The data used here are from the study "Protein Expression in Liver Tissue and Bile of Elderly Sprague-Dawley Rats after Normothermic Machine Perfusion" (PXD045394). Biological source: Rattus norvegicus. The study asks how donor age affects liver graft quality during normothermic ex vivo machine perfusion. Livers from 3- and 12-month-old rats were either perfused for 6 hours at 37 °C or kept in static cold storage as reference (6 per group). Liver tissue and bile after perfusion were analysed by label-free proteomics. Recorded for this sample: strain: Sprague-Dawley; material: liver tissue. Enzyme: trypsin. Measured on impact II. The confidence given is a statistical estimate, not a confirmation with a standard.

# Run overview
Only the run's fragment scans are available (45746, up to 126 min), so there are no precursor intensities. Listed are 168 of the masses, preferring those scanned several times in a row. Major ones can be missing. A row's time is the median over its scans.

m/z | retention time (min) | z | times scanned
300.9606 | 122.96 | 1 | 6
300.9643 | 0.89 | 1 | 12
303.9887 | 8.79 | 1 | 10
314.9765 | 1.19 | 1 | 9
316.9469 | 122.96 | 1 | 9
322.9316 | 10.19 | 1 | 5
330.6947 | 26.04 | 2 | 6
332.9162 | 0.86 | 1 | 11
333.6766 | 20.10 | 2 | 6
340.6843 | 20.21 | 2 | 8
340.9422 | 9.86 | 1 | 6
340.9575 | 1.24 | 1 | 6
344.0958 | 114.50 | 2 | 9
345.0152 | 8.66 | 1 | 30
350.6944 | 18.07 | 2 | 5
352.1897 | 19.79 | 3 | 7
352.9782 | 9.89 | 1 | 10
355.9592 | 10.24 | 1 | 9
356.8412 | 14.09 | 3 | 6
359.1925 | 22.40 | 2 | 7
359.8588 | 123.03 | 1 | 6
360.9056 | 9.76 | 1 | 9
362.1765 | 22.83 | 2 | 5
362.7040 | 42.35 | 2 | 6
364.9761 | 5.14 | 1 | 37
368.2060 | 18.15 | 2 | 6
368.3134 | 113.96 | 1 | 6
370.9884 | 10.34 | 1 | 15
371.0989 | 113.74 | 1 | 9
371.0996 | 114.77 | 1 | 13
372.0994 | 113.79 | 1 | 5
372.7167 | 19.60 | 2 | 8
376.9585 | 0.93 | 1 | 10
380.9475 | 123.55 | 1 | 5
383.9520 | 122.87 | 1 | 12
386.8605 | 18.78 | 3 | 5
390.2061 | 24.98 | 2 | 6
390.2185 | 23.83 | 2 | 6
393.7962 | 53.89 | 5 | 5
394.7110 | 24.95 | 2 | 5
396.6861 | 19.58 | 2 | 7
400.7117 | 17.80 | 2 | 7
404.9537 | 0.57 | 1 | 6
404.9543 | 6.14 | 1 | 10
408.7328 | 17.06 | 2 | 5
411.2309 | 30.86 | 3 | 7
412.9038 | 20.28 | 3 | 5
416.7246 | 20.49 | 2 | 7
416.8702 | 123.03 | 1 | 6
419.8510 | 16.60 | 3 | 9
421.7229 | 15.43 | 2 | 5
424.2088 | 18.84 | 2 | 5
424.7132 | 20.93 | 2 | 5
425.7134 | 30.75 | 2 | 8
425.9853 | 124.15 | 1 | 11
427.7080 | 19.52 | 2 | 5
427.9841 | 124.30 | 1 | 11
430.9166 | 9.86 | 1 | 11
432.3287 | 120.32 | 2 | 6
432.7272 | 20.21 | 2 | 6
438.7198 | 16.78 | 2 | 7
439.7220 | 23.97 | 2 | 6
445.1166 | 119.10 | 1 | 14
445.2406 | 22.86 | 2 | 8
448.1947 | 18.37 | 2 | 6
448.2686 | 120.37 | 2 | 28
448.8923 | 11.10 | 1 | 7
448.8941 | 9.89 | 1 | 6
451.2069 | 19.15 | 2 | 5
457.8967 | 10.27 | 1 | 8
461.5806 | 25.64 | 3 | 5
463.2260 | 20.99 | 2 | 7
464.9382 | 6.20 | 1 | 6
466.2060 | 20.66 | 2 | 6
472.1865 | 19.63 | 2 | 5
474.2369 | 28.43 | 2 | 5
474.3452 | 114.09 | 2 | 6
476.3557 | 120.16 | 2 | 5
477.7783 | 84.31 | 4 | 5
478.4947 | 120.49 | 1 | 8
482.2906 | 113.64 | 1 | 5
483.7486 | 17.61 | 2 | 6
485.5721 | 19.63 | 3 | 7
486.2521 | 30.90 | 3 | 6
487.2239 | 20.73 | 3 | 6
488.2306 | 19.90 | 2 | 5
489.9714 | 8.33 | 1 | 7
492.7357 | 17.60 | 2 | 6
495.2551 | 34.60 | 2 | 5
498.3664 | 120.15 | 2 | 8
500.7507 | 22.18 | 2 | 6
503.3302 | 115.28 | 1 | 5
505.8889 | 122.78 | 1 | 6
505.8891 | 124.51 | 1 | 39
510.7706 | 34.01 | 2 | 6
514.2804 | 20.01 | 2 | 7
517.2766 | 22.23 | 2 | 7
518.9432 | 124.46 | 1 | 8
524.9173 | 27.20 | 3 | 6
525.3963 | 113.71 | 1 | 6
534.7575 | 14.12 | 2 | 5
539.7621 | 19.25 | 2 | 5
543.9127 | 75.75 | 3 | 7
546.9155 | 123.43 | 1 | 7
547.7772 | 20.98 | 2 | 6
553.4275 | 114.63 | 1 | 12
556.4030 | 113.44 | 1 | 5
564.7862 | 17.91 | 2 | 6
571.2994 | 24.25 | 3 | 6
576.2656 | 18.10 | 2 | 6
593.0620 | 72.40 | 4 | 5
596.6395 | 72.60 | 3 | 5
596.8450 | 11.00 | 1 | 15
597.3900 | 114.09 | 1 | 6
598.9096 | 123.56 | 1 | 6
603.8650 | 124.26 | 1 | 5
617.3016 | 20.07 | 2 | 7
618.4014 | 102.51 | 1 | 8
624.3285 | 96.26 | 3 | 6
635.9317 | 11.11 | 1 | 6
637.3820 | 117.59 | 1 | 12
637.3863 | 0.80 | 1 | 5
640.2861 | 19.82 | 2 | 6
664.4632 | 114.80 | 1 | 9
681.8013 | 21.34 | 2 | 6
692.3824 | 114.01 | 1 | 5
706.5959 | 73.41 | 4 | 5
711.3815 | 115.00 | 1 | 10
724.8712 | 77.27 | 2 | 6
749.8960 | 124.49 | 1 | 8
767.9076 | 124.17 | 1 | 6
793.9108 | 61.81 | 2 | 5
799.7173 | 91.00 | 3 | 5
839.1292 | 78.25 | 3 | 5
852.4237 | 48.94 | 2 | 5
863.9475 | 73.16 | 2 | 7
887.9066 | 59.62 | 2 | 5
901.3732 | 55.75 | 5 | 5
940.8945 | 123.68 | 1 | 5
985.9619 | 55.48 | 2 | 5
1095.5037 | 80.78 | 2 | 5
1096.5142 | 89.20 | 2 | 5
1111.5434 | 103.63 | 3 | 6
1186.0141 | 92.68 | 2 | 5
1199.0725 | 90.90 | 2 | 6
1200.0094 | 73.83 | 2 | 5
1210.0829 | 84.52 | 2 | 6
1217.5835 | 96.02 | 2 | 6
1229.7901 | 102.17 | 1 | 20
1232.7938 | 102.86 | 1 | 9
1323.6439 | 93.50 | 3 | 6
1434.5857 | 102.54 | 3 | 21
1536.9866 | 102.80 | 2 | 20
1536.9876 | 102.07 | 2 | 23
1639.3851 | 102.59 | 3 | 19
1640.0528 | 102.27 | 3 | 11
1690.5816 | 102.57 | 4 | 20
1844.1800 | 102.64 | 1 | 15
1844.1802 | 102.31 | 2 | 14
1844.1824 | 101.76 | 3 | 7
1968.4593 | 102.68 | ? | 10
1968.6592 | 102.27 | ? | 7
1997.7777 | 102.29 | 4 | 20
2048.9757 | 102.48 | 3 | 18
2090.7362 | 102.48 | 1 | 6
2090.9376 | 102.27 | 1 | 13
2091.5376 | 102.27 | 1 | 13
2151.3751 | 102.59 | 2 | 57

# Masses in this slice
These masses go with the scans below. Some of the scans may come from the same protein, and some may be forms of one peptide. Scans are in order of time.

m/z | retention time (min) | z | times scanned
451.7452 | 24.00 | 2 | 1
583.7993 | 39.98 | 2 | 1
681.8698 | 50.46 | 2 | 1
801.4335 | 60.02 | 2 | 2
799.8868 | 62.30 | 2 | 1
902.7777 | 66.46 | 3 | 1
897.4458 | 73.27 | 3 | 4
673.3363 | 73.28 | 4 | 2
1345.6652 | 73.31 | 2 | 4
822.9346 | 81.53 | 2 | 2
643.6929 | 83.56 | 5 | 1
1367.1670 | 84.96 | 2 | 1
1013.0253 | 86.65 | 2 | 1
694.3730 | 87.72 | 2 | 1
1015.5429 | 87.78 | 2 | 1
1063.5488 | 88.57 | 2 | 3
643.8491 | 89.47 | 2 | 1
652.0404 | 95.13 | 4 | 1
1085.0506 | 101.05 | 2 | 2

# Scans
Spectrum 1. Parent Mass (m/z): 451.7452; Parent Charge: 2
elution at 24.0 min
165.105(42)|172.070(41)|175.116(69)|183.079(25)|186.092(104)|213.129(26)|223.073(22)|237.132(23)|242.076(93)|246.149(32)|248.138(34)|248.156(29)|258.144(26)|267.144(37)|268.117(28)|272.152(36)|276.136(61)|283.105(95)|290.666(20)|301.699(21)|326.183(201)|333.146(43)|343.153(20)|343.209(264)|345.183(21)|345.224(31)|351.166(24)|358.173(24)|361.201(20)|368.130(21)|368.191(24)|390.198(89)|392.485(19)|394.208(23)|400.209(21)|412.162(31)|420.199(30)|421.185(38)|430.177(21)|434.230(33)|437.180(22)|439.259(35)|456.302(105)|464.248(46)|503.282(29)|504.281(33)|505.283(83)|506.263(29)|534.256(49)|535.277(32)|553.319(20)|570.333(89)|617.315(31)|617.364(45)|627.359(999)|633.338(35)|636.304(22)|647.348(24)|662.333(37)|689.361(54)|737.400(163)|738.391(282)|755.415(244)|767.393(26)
Leading candidate: FQGNLPAR (confident, 99%)
Fragment matches:
627.359	y6
738.391	y7-NH3
343.209	y3
755.415	y7
326.183	y3-NH3
456.302	y4
570.333	y5
175.116	y1
276.136	b2
172.070	GN internal
439.259	y4-NH3
248.138	a2
430.177	b4-NH3
553.319	y5-NH3

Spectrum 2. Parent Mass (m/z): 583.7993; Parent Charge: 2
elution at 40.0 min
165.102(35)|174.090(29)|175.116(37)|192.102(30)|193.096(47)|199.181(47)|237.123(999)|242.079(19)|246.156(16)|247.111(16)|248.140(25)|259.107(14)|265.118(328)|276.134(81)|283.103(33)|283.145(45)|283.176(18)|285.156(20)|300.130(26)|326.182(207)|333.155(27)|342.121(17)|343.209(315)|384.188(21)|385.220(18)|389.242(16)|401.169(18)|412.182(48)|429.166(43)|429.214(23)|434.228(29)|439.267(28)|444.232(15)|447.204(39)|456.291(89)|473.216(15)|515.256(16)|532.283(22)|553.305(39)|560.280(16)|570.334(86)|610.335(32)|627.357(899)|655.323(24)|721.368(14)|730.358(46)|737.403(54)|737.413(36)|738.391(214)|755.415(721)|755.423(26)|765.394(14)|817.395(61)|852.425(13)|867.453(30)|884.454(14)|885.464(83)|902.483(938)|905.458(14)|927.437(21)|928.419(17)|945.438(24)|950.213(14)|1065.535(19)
Against scan 1, this peptide measures about 264.11 Da heavier. The peaks in common include scan 1's y1, y3, y4, y5, y6 and y7.
Leading candidate: TYFQGNLPAR (confident, 99%)
Fragment matches:
237.123	a2
902.483	y8
627.357	y6
755.415	y7
265.118	b2
343.209	y3
738.391	y7-NH3
326.182	y3-NH3
456.291	y4
570.334	y5
885.464	y8-NH3
276.134	FQ internal
412.182	b3
553.305	y5-NH3
175.116	y1
610.335	y6-NH3
439.267	y4-NH3
333.155	FQG internal
300.130	QGN internal
248.140	FQ-CO internal
384.188	a3
285.156	GNL internal
1065.535	y9
246.156	y2

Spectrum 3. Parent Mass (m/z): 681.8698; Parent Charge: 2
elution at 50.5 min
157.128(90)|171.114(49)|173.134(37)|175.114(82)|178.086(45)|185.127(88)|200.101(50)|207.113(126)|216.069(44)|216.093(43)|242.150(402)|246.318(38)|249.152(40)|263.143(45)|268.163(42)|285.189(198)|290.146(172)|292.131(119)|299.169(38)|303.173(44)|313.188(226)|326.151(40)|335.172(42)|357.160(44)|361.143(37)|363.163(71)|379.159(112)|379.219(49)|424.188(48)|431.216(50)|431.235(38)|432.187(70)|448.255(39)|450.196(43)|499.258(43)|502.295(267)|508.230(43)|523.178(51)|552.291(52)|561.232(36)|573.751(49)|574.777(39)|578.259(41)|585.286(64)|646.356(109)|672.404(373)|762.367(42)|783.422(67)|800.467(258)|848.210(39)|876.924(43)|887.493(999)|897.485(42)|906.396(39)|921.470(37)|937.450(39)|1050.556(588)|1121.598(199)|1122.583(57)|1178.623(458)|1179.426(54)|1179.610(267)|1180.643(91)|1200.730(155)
Leading candidate: AIGAYSQAVLVDR (confident, 99%)
Fragment matches:
887.493	y8
1050.556	y9
1178.623	y11
242.150	b3
672.404	y6
502.295	y4
800.467	y7
313.188	b4
1121.598	y10
290.146	y2
292.131	GAY internal
379.159	YSQ internal
646.356	y12++
185.127	b2
783.422	y7-NH3
552.291	y10-H2O++
200.101	QA internal
171.114	IG internal
450.196	AYSQ internal
762.367	b8
299.169	QAV internal

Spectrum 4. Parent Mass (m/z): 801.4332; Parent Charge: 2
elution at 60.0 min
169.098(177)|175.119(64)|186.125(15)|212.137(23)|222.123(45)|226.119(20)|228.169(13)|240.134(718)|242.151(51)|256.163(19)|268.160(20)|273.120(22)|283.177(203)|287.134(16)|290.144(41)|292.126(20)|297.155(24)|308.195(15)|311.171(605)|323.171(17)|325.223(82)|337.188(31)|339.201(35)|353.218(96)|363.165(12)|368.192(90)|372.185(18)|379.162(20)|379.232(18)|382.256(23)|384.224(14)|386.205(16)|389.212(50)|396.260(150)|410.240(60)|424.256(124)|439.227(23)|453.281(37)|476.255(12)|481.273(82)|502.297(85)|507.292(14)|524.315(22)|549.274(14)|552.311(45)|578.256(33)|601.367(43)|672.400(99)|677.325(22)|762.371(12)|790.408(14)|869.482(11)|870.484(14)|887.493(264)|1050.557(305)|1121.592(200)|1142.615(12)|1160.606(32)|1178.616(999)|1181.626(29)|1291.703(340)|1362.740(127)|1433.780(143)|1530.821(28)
Relative to scan 3, the neutral mass is about 239.13 Da heavier. The peaks in common include that scan's y2, y4, y6, y8, y9, y10 and y11. Shifted by that mass: scan 3's b2 to 424.256 (b5 here), b3 to 481.273 (b6 here), b4 to 552.311 (b7 here).
Leading candidate: APAAIGAYSQAVLVDR (confident, 99%)
Fragment matches:
1178.616	y11
240.134	b3
311.171	b4
1291.703	y12
1050.557	y9
887.493	y8
283.177	a4
1121.592	y10
169.098	b2
396.260	a5
1433.780	y14
1362.740	y13
424.256	b5
672.400	y6
353.218	PAAI internal
502.297	y4
481.273	b6
175.119	y1
410.240	PAAIG internal
242.151	AIG internal
389.212	y3
552.311	b7
222.123	b3-H2O
601.367	y5
290.144	y2
453.281	a6
1160.606	y11-H2O
1530.821	y15
212.137	a3
273.120	y2-NH3
524.315	a7
379.162	YSQ internal
256.163	AAI internal
372.185	y3-NH3
386.205	SQAV internal
287.134	SQA internal
869.482	y8-H2O

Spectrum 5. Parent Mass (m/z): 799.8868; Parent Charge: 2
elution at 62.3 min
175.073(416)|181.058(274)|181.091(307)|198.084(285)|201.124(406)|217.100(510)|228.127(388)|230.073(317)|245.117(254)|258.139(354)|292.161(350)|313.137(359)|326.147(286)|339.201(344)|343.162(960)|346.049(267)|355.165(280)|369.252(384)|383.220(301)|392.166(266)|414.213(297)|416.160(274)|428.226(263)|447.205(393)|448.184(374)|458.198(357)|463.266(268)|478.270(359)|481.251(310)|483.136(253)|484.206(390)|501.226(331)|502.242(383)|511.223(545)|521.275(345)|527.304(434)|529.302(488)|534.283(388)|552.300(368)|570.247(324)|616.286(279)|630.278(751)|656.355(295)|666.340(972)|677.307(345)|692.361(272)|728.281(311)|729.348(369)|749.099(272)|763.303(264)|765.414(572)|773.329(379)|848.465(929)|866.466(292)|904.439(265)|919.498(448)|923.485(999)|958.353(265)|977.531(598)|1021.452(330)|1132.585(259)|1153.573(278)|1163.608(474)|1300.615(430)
Leading candidate: ADINDFGTVNEIYK (leaning, 80%)
Fragment matches:
923.485	y8
666.340	y5
343.162	DIN internal
848.465	y7-H2O
765.414	y6
511.223	b5-H2O
534.283	y4-H2O
552.300	y4
866.466	y7

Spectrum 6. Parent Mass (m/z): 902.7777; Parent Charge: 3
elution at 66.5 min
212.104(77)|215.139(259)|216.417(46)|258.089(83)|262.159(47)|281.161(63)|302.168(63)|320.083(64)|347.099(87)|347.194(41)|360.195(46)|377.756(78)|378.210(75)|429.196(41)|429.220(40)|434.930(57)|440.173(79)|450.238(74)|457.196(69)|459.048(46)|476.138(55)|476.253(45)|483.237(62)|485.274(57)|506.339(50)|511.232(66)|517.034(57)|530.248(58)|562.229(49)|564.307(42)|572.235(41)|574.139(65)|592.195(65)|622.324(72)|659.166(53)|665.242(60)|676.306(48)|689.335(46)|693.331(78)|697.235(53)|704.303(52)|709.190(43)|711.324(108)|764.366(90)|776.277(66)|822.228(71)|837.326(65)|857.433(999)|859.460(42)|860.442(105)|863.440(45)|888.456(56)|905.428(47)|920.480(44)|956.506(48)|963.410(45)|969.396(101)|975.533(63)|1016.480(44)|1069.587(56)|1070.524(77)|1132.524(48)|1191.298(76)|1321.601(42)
Leading candidate: TIYVSGQIGM[Oxidation]DPSSGQLVPGGVAEEAK (fairly confident, 90%)
Fragment matches:
857.433	y9
215.139	b2
212.104	PGG internal
378.210	b3
530.248	y5-NH3
1069.587	y11
956.506	y10
360.195	b3-H2O
564.307	b5
347.194	y3
429.196	VAEE internal
429.220	y9++

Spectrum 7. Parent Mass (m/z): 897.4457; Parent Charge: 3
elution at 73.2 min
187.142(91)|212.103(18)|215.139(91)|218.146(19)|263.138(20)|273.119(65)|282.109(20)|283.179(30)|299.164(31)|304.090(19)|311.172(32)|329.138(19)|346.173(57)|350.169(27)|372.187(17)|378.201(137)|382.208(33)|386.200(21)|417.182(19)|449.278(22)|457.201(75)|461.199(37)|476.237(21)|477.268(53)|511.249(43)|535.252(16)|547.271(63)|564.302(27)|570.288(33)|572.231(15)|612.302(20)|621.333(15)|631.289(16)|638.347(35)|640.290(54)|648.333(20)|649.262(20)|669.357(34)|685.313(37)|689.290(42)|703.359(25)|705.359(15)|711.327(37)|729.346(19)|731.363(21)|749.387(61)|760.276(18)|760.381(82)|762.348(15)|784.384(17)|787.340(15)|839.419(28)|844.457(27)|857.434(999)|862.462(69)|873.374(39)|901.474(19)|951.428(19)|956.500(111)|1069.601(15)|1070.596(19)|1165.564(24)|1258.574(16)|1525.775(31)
Compared with scan 6, this peptide measures about 16.00 Da lighter. Shared peaks include that scan's b2, b3, b5, y9, y10 and y11.
Leading candidate: TIYVSGQIGMDPSSGQLVPGGVAEEAK (confident, 99%)
Fragment matches:
857.434	y9
378.201	b3
956.500	y10
187.142	a2
215.139	b2
760.381	y8
457.201	PSSGQ internal
862.462	b8
273.119	SGQ internal
547.271	y5
749.387	b7
477.268	b4
511.249	PGGVAE internal
570.288	PSSGQL internal
382.208	PGGVA internal
311.172	VPGG internal
1525.775	y16
839.419	y9-H2O
844.457	b8-H2O
564.302	b5
350.169	YVS internal
703.359	y7
1165.564	b11
449.278	a4
386.200	SGQI internal
476.237	y4
731.363	b7-H2O
263.138	YV internal
1070.596	y11 isotope
417.182	IGMD internal
901.474	b9-H2O
218.146	y2
212.103	PGG internal
372.187	y8-NH3++
1069.601	y11
621.333	b6

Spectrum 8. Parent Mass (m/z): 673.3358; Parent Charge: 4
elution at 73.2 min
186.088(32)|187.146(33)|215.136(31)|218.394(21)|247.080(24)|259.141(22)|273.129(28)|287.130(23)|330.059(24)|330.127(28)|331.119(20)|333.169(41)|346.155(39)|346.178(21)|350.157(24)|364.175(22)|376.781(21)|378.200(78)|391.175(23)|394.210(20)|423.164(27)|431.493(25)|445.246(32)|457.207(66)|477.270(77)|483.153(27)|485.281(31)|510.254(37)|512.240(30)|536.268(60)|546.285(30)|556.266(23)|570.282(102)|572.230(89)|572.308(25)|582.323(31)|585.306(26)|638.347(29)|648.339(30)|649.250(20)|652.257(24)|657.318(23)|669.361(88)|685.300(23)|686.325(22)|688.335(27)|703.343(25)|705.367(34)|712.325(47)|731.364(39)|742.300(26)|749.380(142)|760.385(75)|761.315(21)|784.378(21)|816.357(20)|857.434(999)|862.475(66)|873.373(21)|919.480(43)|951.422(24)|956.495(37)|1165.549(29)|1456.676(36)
Same neutral mass as scan 7, at another charge and at about the same time. Recurring here: that scan's b3, b4, b7, b8, b11, y8, y9 and y10.
Leading candidate: TIYVSGQIGMDPSSGQLVPGGVAEEAK (fairly confident, 90%)
Fragment matches:
857.434	y9
749.380	b7
570.282	PSSGQL internal
378.200	b3
477.270	b4
760.385	y8
862.475	b8
919.480	b9
731.364	b7-H2O
956.495	y10
187.146	a2
186.088	GQ internal
215.136	b2
546.285	b5-H2O
1165.549	b11
330.127	AEE internal
686.325	y7-NH3

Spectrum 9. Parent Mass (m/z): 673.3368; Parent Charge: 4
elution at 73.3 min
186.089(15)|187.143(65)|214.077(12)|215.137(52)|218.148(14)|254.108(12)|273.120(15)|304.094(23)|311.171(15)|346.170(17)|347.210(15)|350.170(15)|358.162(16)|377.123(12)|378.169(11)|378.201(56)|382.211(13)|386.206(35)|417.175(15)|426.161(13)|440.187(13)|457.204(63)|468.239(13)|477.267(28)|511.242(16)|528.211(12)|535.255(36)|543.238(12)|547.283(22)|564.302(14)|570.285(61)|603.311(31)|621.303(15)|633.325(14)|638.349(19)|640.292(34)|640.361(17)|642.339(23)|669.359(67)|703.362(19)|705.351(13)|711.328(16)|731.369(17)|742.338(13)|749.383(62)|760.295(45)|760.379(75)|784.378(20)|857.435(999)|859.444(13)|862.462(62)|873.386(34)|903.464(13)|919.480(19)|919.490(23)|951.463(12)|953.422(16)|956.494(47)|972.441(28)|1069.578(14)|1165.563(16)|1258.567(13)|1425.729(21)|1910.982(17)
Same neutral mass as scan 7, in a different charge state and at about the same time. Recurring here: that scan's b11, y2, y5, y7, y8, y9, y10 and y11.
Leading candidate: TIYVSGQIGMDPSSGQLVPGGVAEEAK (confident, 99%)
Fragment matches:
857.435	y9
760.379	y8
187.143	a2
457.204	PSSGQ internal
862.462	b8
749.383	b7
570.285	PSSGQL internal
378.201	b3
215.137	b2
956.494	y10
603.311	b6-H2O
477.267	b4
919.490	b9
304.094	GMD internal
547.283	y5
703.362	y7
731.369	b7-H2O
1165.563	b11
350.170	YVS internal
311.171	VPGG internal
273.120	SGQ internal
417.175	IGMD internal
186.089	GQ internal
564.302	b5
1069.578	y11
218.148	y2

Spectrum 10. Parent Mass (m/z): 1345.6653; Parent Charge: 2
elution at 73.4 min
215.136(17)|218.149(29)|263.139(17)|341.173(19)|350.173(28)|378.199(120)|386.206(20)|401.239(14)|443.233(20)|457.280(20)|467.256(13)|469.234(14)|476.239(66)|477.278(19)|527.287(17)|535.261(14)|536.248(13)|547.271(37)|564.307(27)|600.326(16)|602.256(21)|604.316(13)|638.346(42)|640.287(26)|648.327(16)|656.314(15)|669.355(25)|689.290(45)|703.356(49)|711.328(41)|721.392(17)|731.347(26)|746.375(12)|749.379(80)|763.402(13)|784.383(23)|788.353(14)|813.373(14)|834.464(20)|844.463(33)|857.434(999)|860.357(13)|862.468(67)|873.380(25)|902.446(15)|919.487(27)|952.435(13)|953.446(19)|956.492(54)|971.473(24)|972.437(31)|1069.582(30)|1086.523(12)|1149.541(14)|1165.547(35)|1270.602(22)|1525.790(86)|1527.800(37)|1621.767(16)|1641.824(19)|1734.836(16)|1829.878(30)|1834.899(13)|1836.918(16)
The same neutral mass as scan 7, in a different charge state and at about the same time. Shared peaks include scan 7's y2, y4, y5, y7, y9, y10, y11 and y16.
Leading candidate: TIYVSGQIGMDPSSGQLVPGGVAEEAK (confident, 99%)
Fragment matches:
857.434	y9
378.199	b3
1525.790	y16
749.379	b7
862.468	b8
476.239	y4
956.492	y10
703.356	y7
547.271	y5
1165.547	b11
844.463	b8-H2O
1069.582	y11
218.149	y2
350.173	YVS internal
919.487	b9
564.307	b5
971.473	y20++
834.464	a8
477.278	b4
215.136	b2
263.139	YV internal
1621.767	b16
1734.836	b17
902.446	b9-NH3
763.402	y16++

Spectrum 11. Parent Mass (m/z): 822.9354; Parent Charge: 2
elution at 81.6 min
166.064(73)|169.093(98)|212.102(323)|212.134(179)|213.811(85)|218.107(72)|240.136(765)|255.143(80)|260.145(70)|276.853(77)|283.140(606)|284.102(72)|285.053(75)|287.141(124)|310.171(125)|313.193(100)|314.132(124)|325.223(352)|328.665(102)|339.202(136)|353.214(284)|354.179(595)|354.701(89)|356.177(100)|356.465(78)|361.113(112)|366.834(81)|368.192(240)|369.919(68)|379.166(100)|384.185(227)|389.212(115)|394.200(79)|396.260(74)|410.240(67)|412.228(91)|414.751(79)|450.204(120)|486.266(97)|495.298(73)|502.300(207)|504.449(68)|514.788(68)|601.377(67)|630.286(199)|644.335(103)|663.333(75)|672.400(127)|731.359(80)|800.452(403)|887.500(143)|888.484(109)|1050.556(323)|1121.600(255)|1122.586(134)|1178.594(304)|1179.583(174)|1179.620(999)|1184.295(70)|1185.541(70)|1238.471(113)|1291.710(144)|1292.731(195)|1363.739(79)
Compared with scan 4, this peptide measures about 43.00 Da heavier. Shared peaks include scan 4's y4, y5, y6, y8, y9, y10, y11 and y12. Shifted by that mass: that scan's b2 to 212.102, b3 to 283.140, b4 to 354.179.
Leading candidate: [Carbamyl]-APAAIGAYSQAVLVDR (fairly confident, 90%)
Fragment matches:
240.136	PAA internal
283.140	b3
354.179	b4
800.452	y7
212.102	b2
1050.556	y9
1178.594	y11
1121.600	y10
502.300	y4
1291.710	y12
887.500	y8
672.400	y6
389.212	y3
255.143	a3
601.377	y5
410.240	PAAIG internal

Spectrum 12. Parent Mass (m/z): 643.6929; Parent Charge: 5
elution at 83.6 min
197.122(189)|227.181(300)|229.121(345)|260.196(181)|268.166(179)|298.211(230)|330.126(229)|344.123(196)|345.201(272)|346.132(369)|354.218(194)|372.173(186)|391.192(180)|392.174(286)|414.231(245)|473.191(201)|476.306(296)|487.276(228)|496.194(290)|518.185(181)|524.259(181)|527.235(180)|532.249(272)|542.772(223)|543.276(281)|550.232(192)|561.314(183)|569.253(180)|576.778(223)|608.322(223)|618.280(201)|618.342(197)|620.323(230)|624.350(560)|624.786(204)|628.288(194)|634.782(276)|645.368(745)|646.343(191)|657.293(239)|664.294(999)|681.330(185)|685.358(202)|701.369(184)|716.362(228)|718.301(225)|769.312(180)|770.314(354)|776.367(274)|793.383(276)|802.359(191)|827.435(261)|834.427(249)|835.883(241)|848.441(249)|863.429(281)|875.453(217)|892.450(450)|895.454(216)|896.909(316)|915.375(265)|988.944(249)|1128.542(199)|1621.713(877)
Leading candidate: DGWHSWPIAHHWPQGPSAVDAAFSWDEK (tentative, 60%)
Fragment matches:
664.294	y5
896.909	b15++
496.194	b4
988.944	b17++
769.312	b6

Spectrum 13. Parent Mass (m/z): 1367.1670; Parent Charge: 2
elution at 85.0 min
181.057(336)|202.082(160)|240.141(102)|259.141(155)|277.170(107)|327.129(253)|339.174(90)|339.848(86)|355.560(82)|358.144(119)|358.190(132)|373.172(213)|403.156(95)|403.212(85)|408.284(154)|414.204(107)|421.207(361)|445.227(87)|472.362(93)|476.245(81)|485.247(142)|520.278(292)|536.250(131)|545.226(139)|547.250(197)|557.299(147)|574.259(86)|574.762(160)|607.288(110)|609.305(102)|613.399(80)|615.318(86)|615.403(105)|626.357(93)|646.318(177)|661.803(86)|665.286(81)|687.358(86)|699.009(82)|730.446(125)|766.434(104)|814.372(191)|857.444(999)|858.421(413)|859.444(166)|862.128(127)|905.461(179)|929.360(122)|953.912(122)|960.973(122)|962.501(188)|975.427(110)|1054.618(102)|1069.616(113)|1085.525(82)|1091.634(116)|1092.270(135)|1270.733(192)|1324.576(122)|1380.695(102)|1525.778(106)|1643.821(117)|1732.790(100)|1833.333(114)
Leading candidate: [Carbamyl]-TIYVSGQIGMDPSSGQLVPGGVAEEAK (tentative, 40%)
Fragment matches:
857.444	y9
421.207	b3
520.278	b4
962.501	b9
905.461	b8
646.318	b6-H2O
1525.778	y16

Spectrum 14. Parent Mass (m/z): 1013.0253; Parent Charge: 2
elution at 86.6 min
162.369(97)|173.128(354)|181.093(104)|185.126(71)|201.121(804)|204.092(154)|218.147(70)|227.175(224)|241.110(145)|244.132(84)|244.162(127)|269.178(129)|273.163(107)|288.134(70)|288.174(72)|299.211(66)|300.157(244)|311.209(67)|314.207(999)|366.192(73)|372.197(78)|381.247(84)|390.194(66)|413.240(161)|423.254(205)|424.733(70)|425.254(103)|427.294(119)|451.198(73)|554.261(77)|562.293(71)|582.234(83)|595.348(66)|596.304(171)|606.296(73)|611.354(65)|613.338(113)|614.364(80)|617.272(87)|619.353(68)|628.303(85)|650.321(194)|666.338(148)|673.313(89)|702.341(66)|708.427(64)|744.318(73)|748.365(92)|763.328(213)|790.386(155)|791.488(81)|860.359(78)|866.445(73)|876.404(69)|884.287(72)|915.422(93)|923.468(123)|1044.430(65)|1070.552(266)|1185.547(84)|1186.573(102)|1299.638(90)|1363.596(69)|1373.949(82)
Leading candidate: TVLLADINDFGTVNEIYK (confident, 99%)
Fragment matches:
314.207	b3
201.121	b2
173.128	a2
1070.552	y9
227.175	LL internal
423.254	y3
650.321	y11++
413.240	LLAD internal
666.338	y5
923.468	y8
427.294	b4
1299.638	y11
1185.547	y10
866.445	y7
185.126	LA internal
595.348	b6-H2O
708.427	b7-H2O

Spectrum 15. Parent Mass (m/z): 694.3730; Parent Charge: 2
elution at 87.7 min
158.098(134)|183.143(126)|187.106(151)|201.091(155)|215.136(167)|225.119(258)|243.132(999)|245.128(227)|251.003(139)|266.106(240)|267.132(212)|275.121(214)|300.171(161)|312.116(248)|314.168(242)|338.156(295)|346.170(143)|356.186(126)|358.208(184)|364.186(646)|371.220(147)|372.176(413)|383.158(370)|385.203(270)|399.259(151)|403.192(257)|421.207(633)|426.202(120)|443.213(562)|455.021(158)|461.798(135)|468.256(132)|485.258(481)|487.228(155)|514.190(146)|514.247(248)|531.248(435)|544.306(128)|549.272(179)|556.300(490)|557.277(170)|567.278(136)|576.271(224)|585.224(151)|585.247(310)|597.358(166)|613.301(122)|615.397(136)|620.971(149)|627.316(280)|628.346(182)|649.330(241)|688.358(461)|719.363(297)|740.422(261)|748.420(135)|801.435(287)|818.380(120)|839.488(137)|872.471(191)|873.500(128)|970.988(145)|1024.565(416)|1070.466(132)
Leading candidate: IEIEAIAVQGPFT (confident, 98%)
Fragment matches:
243.132	b2
364.186	y3
421.207	y4
443.213	EIEA internal
556.300	b5
485.258	b4
531.248	y5-H2O
1024.565	b10
372.176	EIE internal
719.363	y7
740.422	b7
225.119	b2-H2O
403.192	y4-H2O
314.168	IEA internal
267.132	y2
549.272	y5
215.136	a2
346.170	y3-H2O
839.488	b8

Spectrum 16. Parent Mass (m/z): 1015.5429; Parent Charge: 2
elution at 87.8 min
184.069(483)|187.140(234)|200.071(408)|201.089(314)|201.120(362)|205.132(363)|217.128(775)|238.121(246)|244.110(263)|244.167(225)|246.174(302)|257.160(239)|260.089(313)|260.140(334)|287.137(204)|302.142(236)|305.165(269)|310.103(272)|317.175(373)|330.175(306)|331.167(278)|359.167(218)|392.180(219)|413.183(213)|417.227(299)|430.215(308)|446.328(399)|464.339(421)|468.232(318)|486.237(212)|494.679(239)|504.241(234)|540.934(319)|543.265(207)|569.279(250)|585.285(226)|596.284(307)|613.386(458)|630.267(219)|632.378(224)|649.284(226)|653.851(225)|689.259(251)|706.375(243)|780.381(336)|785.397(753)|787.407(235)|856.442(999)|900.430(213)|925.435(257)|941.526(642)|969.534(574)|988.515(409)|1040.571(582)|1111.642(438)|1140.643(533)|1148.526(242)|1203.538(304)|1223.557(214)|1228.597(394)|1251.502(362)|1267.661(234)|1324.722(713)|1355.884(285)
Leading candidate: GSRIEIEAIAVQGPFTTAGL (tentative, 60%)
Fragment matches:
856.442	b8
1324.722	b13
1040.571	b10
969.534	b9
706.375	y7
653.851	b13-H2O++

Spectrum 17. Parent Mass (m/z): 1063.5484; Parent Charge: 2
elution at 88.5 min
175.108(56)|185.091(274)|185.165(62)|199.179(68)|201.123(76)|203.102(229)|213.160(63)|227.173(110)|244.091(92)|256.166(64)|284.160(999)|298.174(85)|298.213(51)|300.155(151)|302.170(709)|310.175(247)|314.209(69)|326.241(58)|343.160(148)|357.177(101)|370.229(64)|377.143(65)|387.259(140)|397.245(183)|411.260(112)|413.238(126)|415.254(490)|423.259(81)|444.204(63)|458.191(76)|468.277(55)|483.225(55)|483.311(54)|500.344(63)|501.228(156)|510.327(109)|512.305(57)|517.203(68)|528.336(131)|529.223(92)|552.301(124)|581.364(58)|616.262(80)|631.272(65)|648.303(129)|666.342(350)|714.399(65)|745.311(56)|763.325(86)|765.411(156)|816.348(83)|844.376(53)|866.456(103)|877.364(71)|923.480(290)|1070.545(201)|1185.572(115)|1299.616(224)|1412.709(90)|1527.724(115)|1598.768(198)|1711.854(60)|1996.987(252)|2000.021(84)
Against scan 14, the neutral mass is about 101.05 Da heavier. Recurring here: that scan's y3, y5, y7, y8, y9, y10 and y11. Shifted by that mass: that scan's b2 to 302.170 (b3 here), b3 to 415.254 (b4 here), b4 to 528.336 (b5 here).
Leading candidate: TTVLLADINDFGTVNEIYK (confident, 99%)
Fragment matches:
284.160	b3-H2O
302.170	b3
415.254	b4
666.342	y5
923.480	y8
185.091	b2-H2O
310.175	y2
203.102	b2
1299.616	y11
1070.545	y9
1598.768	y14
397.245	b4-H2O
765.411	y6
300.155	LAD internal
343.160	DIN internal
387.259	a4
528.336	b5
413.238	LLAD internal
552.301	y4
1185.572	y10
1527.724	y13
227.173	LL internal
510.327	b5-H2O
866.456	y7
357.177	NEI internal
244.091	NE internal
1412.709	y12
423.259	y3
201.123	TV internal
314.209	TVL internal
199.179	LL-CO internal
377.143	NDF internal
714.399	b7
444.204	TVNE internal
500.344	a5
213.160	VL internal
185.165	VL-CO internal
1711.854	y15
581.364	b6-H2O
326.241	VLL internal
175.108	a2
298.213	LLA internal

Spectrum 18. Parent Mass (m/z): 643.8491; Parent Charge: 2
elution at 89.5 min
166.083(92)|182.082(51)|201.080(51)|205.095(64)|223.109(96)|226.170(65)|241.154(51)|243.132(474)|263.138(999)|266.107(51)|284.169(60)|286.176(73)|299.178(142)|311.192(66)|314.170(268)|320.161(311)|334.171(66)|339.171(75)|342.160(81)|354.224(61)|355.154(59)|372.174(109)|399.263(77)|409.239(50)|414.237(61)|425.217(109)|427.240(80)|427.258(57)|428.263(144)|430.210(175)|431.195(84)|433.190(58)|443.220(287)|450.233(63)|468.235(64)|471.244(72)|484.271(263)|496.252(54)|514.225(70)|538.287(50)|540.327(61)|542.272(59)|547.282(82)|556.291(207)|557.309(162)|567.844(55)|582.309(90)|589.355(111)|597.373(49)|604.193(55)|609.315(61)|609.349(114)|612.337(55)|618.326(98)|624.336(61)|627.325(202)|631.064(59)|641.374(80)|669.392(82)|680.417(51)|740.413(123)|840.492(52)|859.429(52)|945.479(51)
Compared with scan 15, the neutral mass is about 101.05 Da lighter. Recurring here: scan 15's b2, b5 and b7. Shifted by that mass: that scan's y2 to 166.083 (y1 here), y3 to 263.138 (y2 here), y4 to 320.161 (y3 here), y7 to 618.326 (y6 here).
Leading candidate: IEIEAIAVQGPF (confident, 99%)
Fragment matches:
263.138	y2
243.132	b2
320.161	y3
314.170	IEA internal
556.291	b5
740.413	b7
372.174	EIE internal
618.326	y6
166.083	y1
431.195	y4-NH3
547.282	y5
669.392	b6
538.287	b5-H2O

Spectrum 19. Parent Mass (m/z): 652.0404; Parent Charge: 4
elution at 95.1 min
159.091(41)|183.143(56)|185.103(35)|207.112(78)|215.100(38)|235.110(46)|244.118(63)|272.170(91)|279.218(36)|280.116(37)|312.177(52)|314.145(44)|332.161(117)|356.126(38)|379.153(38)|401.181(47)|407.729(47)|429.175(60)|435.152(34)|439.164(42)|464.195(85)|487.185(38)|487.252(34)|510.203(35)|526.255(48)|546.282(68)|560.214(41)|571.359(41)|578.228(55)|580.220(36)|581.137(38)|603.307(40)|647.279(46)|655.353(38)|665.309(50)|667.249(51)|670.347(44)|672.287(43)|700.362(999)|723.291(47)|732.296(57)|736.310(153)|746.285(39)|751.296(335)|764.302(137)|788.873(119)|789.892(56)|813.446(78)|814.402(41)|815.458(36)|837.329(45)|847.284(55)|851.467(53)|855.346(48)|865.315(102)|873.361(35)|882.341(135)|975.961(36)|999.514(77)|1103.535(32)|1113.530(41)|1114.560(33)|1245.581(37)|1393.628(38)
Leading candidate: WGETYNMFPSFMDWIPGPHHR (confident, 99%)
Fragment matches:
700.362	y6
751.296	b6
764.302	PSFMDW internal
882.341	b7
788.873	y13++
332.161	FPS internal
865.315	b7-NH3
813.446	y7
999.514	y8
546.282	y4
578.228	PSFMD internal
312.177	y2
526.255	y13+++
159.091	imm(W)
603.307	y5
1245.581	y10
580.220	FMDW internal
975.961	y16-H2O++
510.203	TYNM internal
1114.560	y9

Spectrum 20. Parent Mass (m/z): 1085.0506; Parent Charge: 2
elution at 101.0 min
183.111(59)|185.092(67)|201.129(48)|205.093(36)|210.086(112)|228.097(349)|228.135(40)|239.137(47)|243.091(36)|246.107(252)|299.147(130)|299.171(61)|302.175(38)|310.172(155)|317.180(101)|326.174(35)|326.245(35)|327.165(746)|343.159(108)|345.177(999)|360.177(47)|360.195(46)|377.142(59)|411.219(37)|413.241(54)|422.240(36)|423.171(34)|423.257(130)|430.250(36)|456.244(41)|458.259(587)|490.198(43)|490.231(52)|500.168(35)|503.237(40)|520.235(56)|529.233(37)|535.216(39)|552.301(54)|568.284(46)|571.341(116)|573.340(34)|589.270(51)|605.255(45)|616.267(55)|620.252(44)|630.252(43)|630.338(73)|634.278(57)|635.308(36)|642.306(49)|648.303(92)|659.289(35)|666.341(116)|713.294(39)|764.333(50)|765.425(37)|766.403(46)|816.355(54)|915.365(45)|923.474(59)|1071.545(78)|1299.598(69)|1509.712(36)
Compared with scan 17, this peptide measures about 43.00 Da heavier. The peaks in common include scan 17's y2, y3, y4, y5, y6, y8 and y11. Shifted by that mass: that scan's b2 to 246.107, b3 to 345.177, b4 to 458.259, b5 to 571.341.
Leading candidate: [Carbamyl]-TTVLLADINDFGTVNEIYK (fairly confident, 90%)
Fragment matches:
345.177	b3
327.165	b3-H2O
458.259	b4
228.097	b2-H2O
246.107	b2
310.172	y2
423.257	y3
571.341	b5
666.341	y5
343.159	DIN internal
317.180	a3
1299.598	y11
923.474	y8
377.142	NDF internal
520.235	NEIY internal
552.301	y4
456.244	VNEI internal
228.135	IN internal
765.425	y6
1509.712	y13-H2O

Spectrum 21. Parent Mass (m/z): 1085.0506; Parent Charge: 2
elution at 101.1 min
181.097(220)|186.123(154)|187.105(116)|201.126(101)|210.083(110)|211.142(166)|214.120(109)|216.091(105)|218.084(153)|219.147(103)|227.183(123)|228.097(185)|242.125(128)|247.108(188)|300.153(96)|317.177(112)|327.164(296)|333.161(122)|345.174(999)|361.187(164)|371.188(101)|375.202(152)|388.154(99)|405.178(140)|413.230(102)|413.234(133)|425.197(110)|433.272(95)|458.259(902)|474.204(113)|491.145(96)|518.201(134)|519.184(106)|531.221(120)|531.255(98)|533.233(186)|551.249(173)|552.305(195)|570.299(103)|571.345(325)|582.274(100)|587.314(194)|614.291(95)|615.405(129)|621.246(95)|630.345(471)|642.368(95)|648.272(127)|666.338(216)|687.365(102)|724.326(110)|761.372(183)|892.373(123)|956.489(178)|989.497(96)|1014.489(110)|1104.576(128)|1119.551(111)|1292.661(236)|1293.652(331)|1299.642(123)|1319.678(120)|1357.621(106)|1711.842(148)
Leading candidate: [Carbamyl]-TTVLLADINDFGTVNEIYK (tentative, 40%)
Fragment matches:
345.174	b3
458.259	b4
571.345	b5
327.164	b3-H2O
666.338	y5
552.305	y4
228.097	b2-H2O
1711.842	y15
1299.642	y11
317.177	a3
300.153	LAD internal

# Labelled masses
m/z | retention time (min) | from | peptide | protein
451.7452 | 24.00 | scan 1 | FQGNLPAR | Rida
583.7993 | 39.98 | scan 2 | TYFQGNLPAR | Rida
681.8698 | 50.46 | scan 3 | AIGAYSQAVLVDR | Rida
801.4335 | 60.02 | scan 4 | APAAIGAYSQAVLVDR | Rida
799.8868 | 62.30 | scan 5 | ADINDFGTVNEIYK (uncertain) | Rida, if the peptide is right
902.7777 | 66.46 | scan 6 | TIYVSGQIGM[Oxidation]DPSSGQLVPGGVAEEAK | Rida
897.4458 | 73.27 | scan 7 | TIYVSGQIGMDPSSGQLVPGGVAEEAK | Rida
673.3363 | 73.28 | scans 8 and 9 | TIYVSGQIGMDPSSGQLVPGGVAEEAK | Rida
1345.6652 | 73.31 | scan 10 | TIYVSGQIGMDPSSGQLVPGGVAEEAK | Rida
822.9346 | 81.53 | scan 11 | [Carbamyl]-APAAIGAYSQAVLVDR | Rida
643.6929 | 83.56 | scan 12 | DGWHSWPIAHHWPQGPSAVDAAFSWDEK (uncertain) | Hpx, if the peptide is right
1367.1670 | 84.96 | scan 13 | [Carbamyl]-TIYVSGQIGMDPSSGQLVPGGVAEEAK (only a guess) | Rida, if the peptide is right
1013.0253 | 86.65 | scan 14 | TVLLADINDFGTVNEIYK | Rida
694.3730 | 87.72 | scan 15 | IEIEAIAVQGPFT | Rida
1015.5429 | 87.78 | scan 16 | GSRIEIEAIAVQGPFTTAGL (uncertain) | Rida, if the peptide is right
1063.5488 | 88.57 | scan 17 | TTVLLADINDFGTVNEIYK | Rida
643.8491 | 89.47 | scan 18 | IEIEAIAVQGPF | Rida
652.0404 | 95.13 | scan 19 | WGETYNMFPSFMDWIPGPHHR | Cyp2t1
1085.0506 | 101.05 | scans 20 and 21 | [Carbamyl]-TTVLLADINDFGTVNEIYK | Rida

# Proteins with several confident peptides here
- Scans 1, 2, 3, 4, 6, 7, 8, 9, 10, 11, 14, 15, 17, 18 and 20: 9 peptides of 2-iminobutanoate/2-iminopropanoate deaminase (Rida, P52759). These scans cover residues 14-56, 79-107 and 121-133 of its 137 residues. Scans 5, 13, 16 and 21 may belong here too.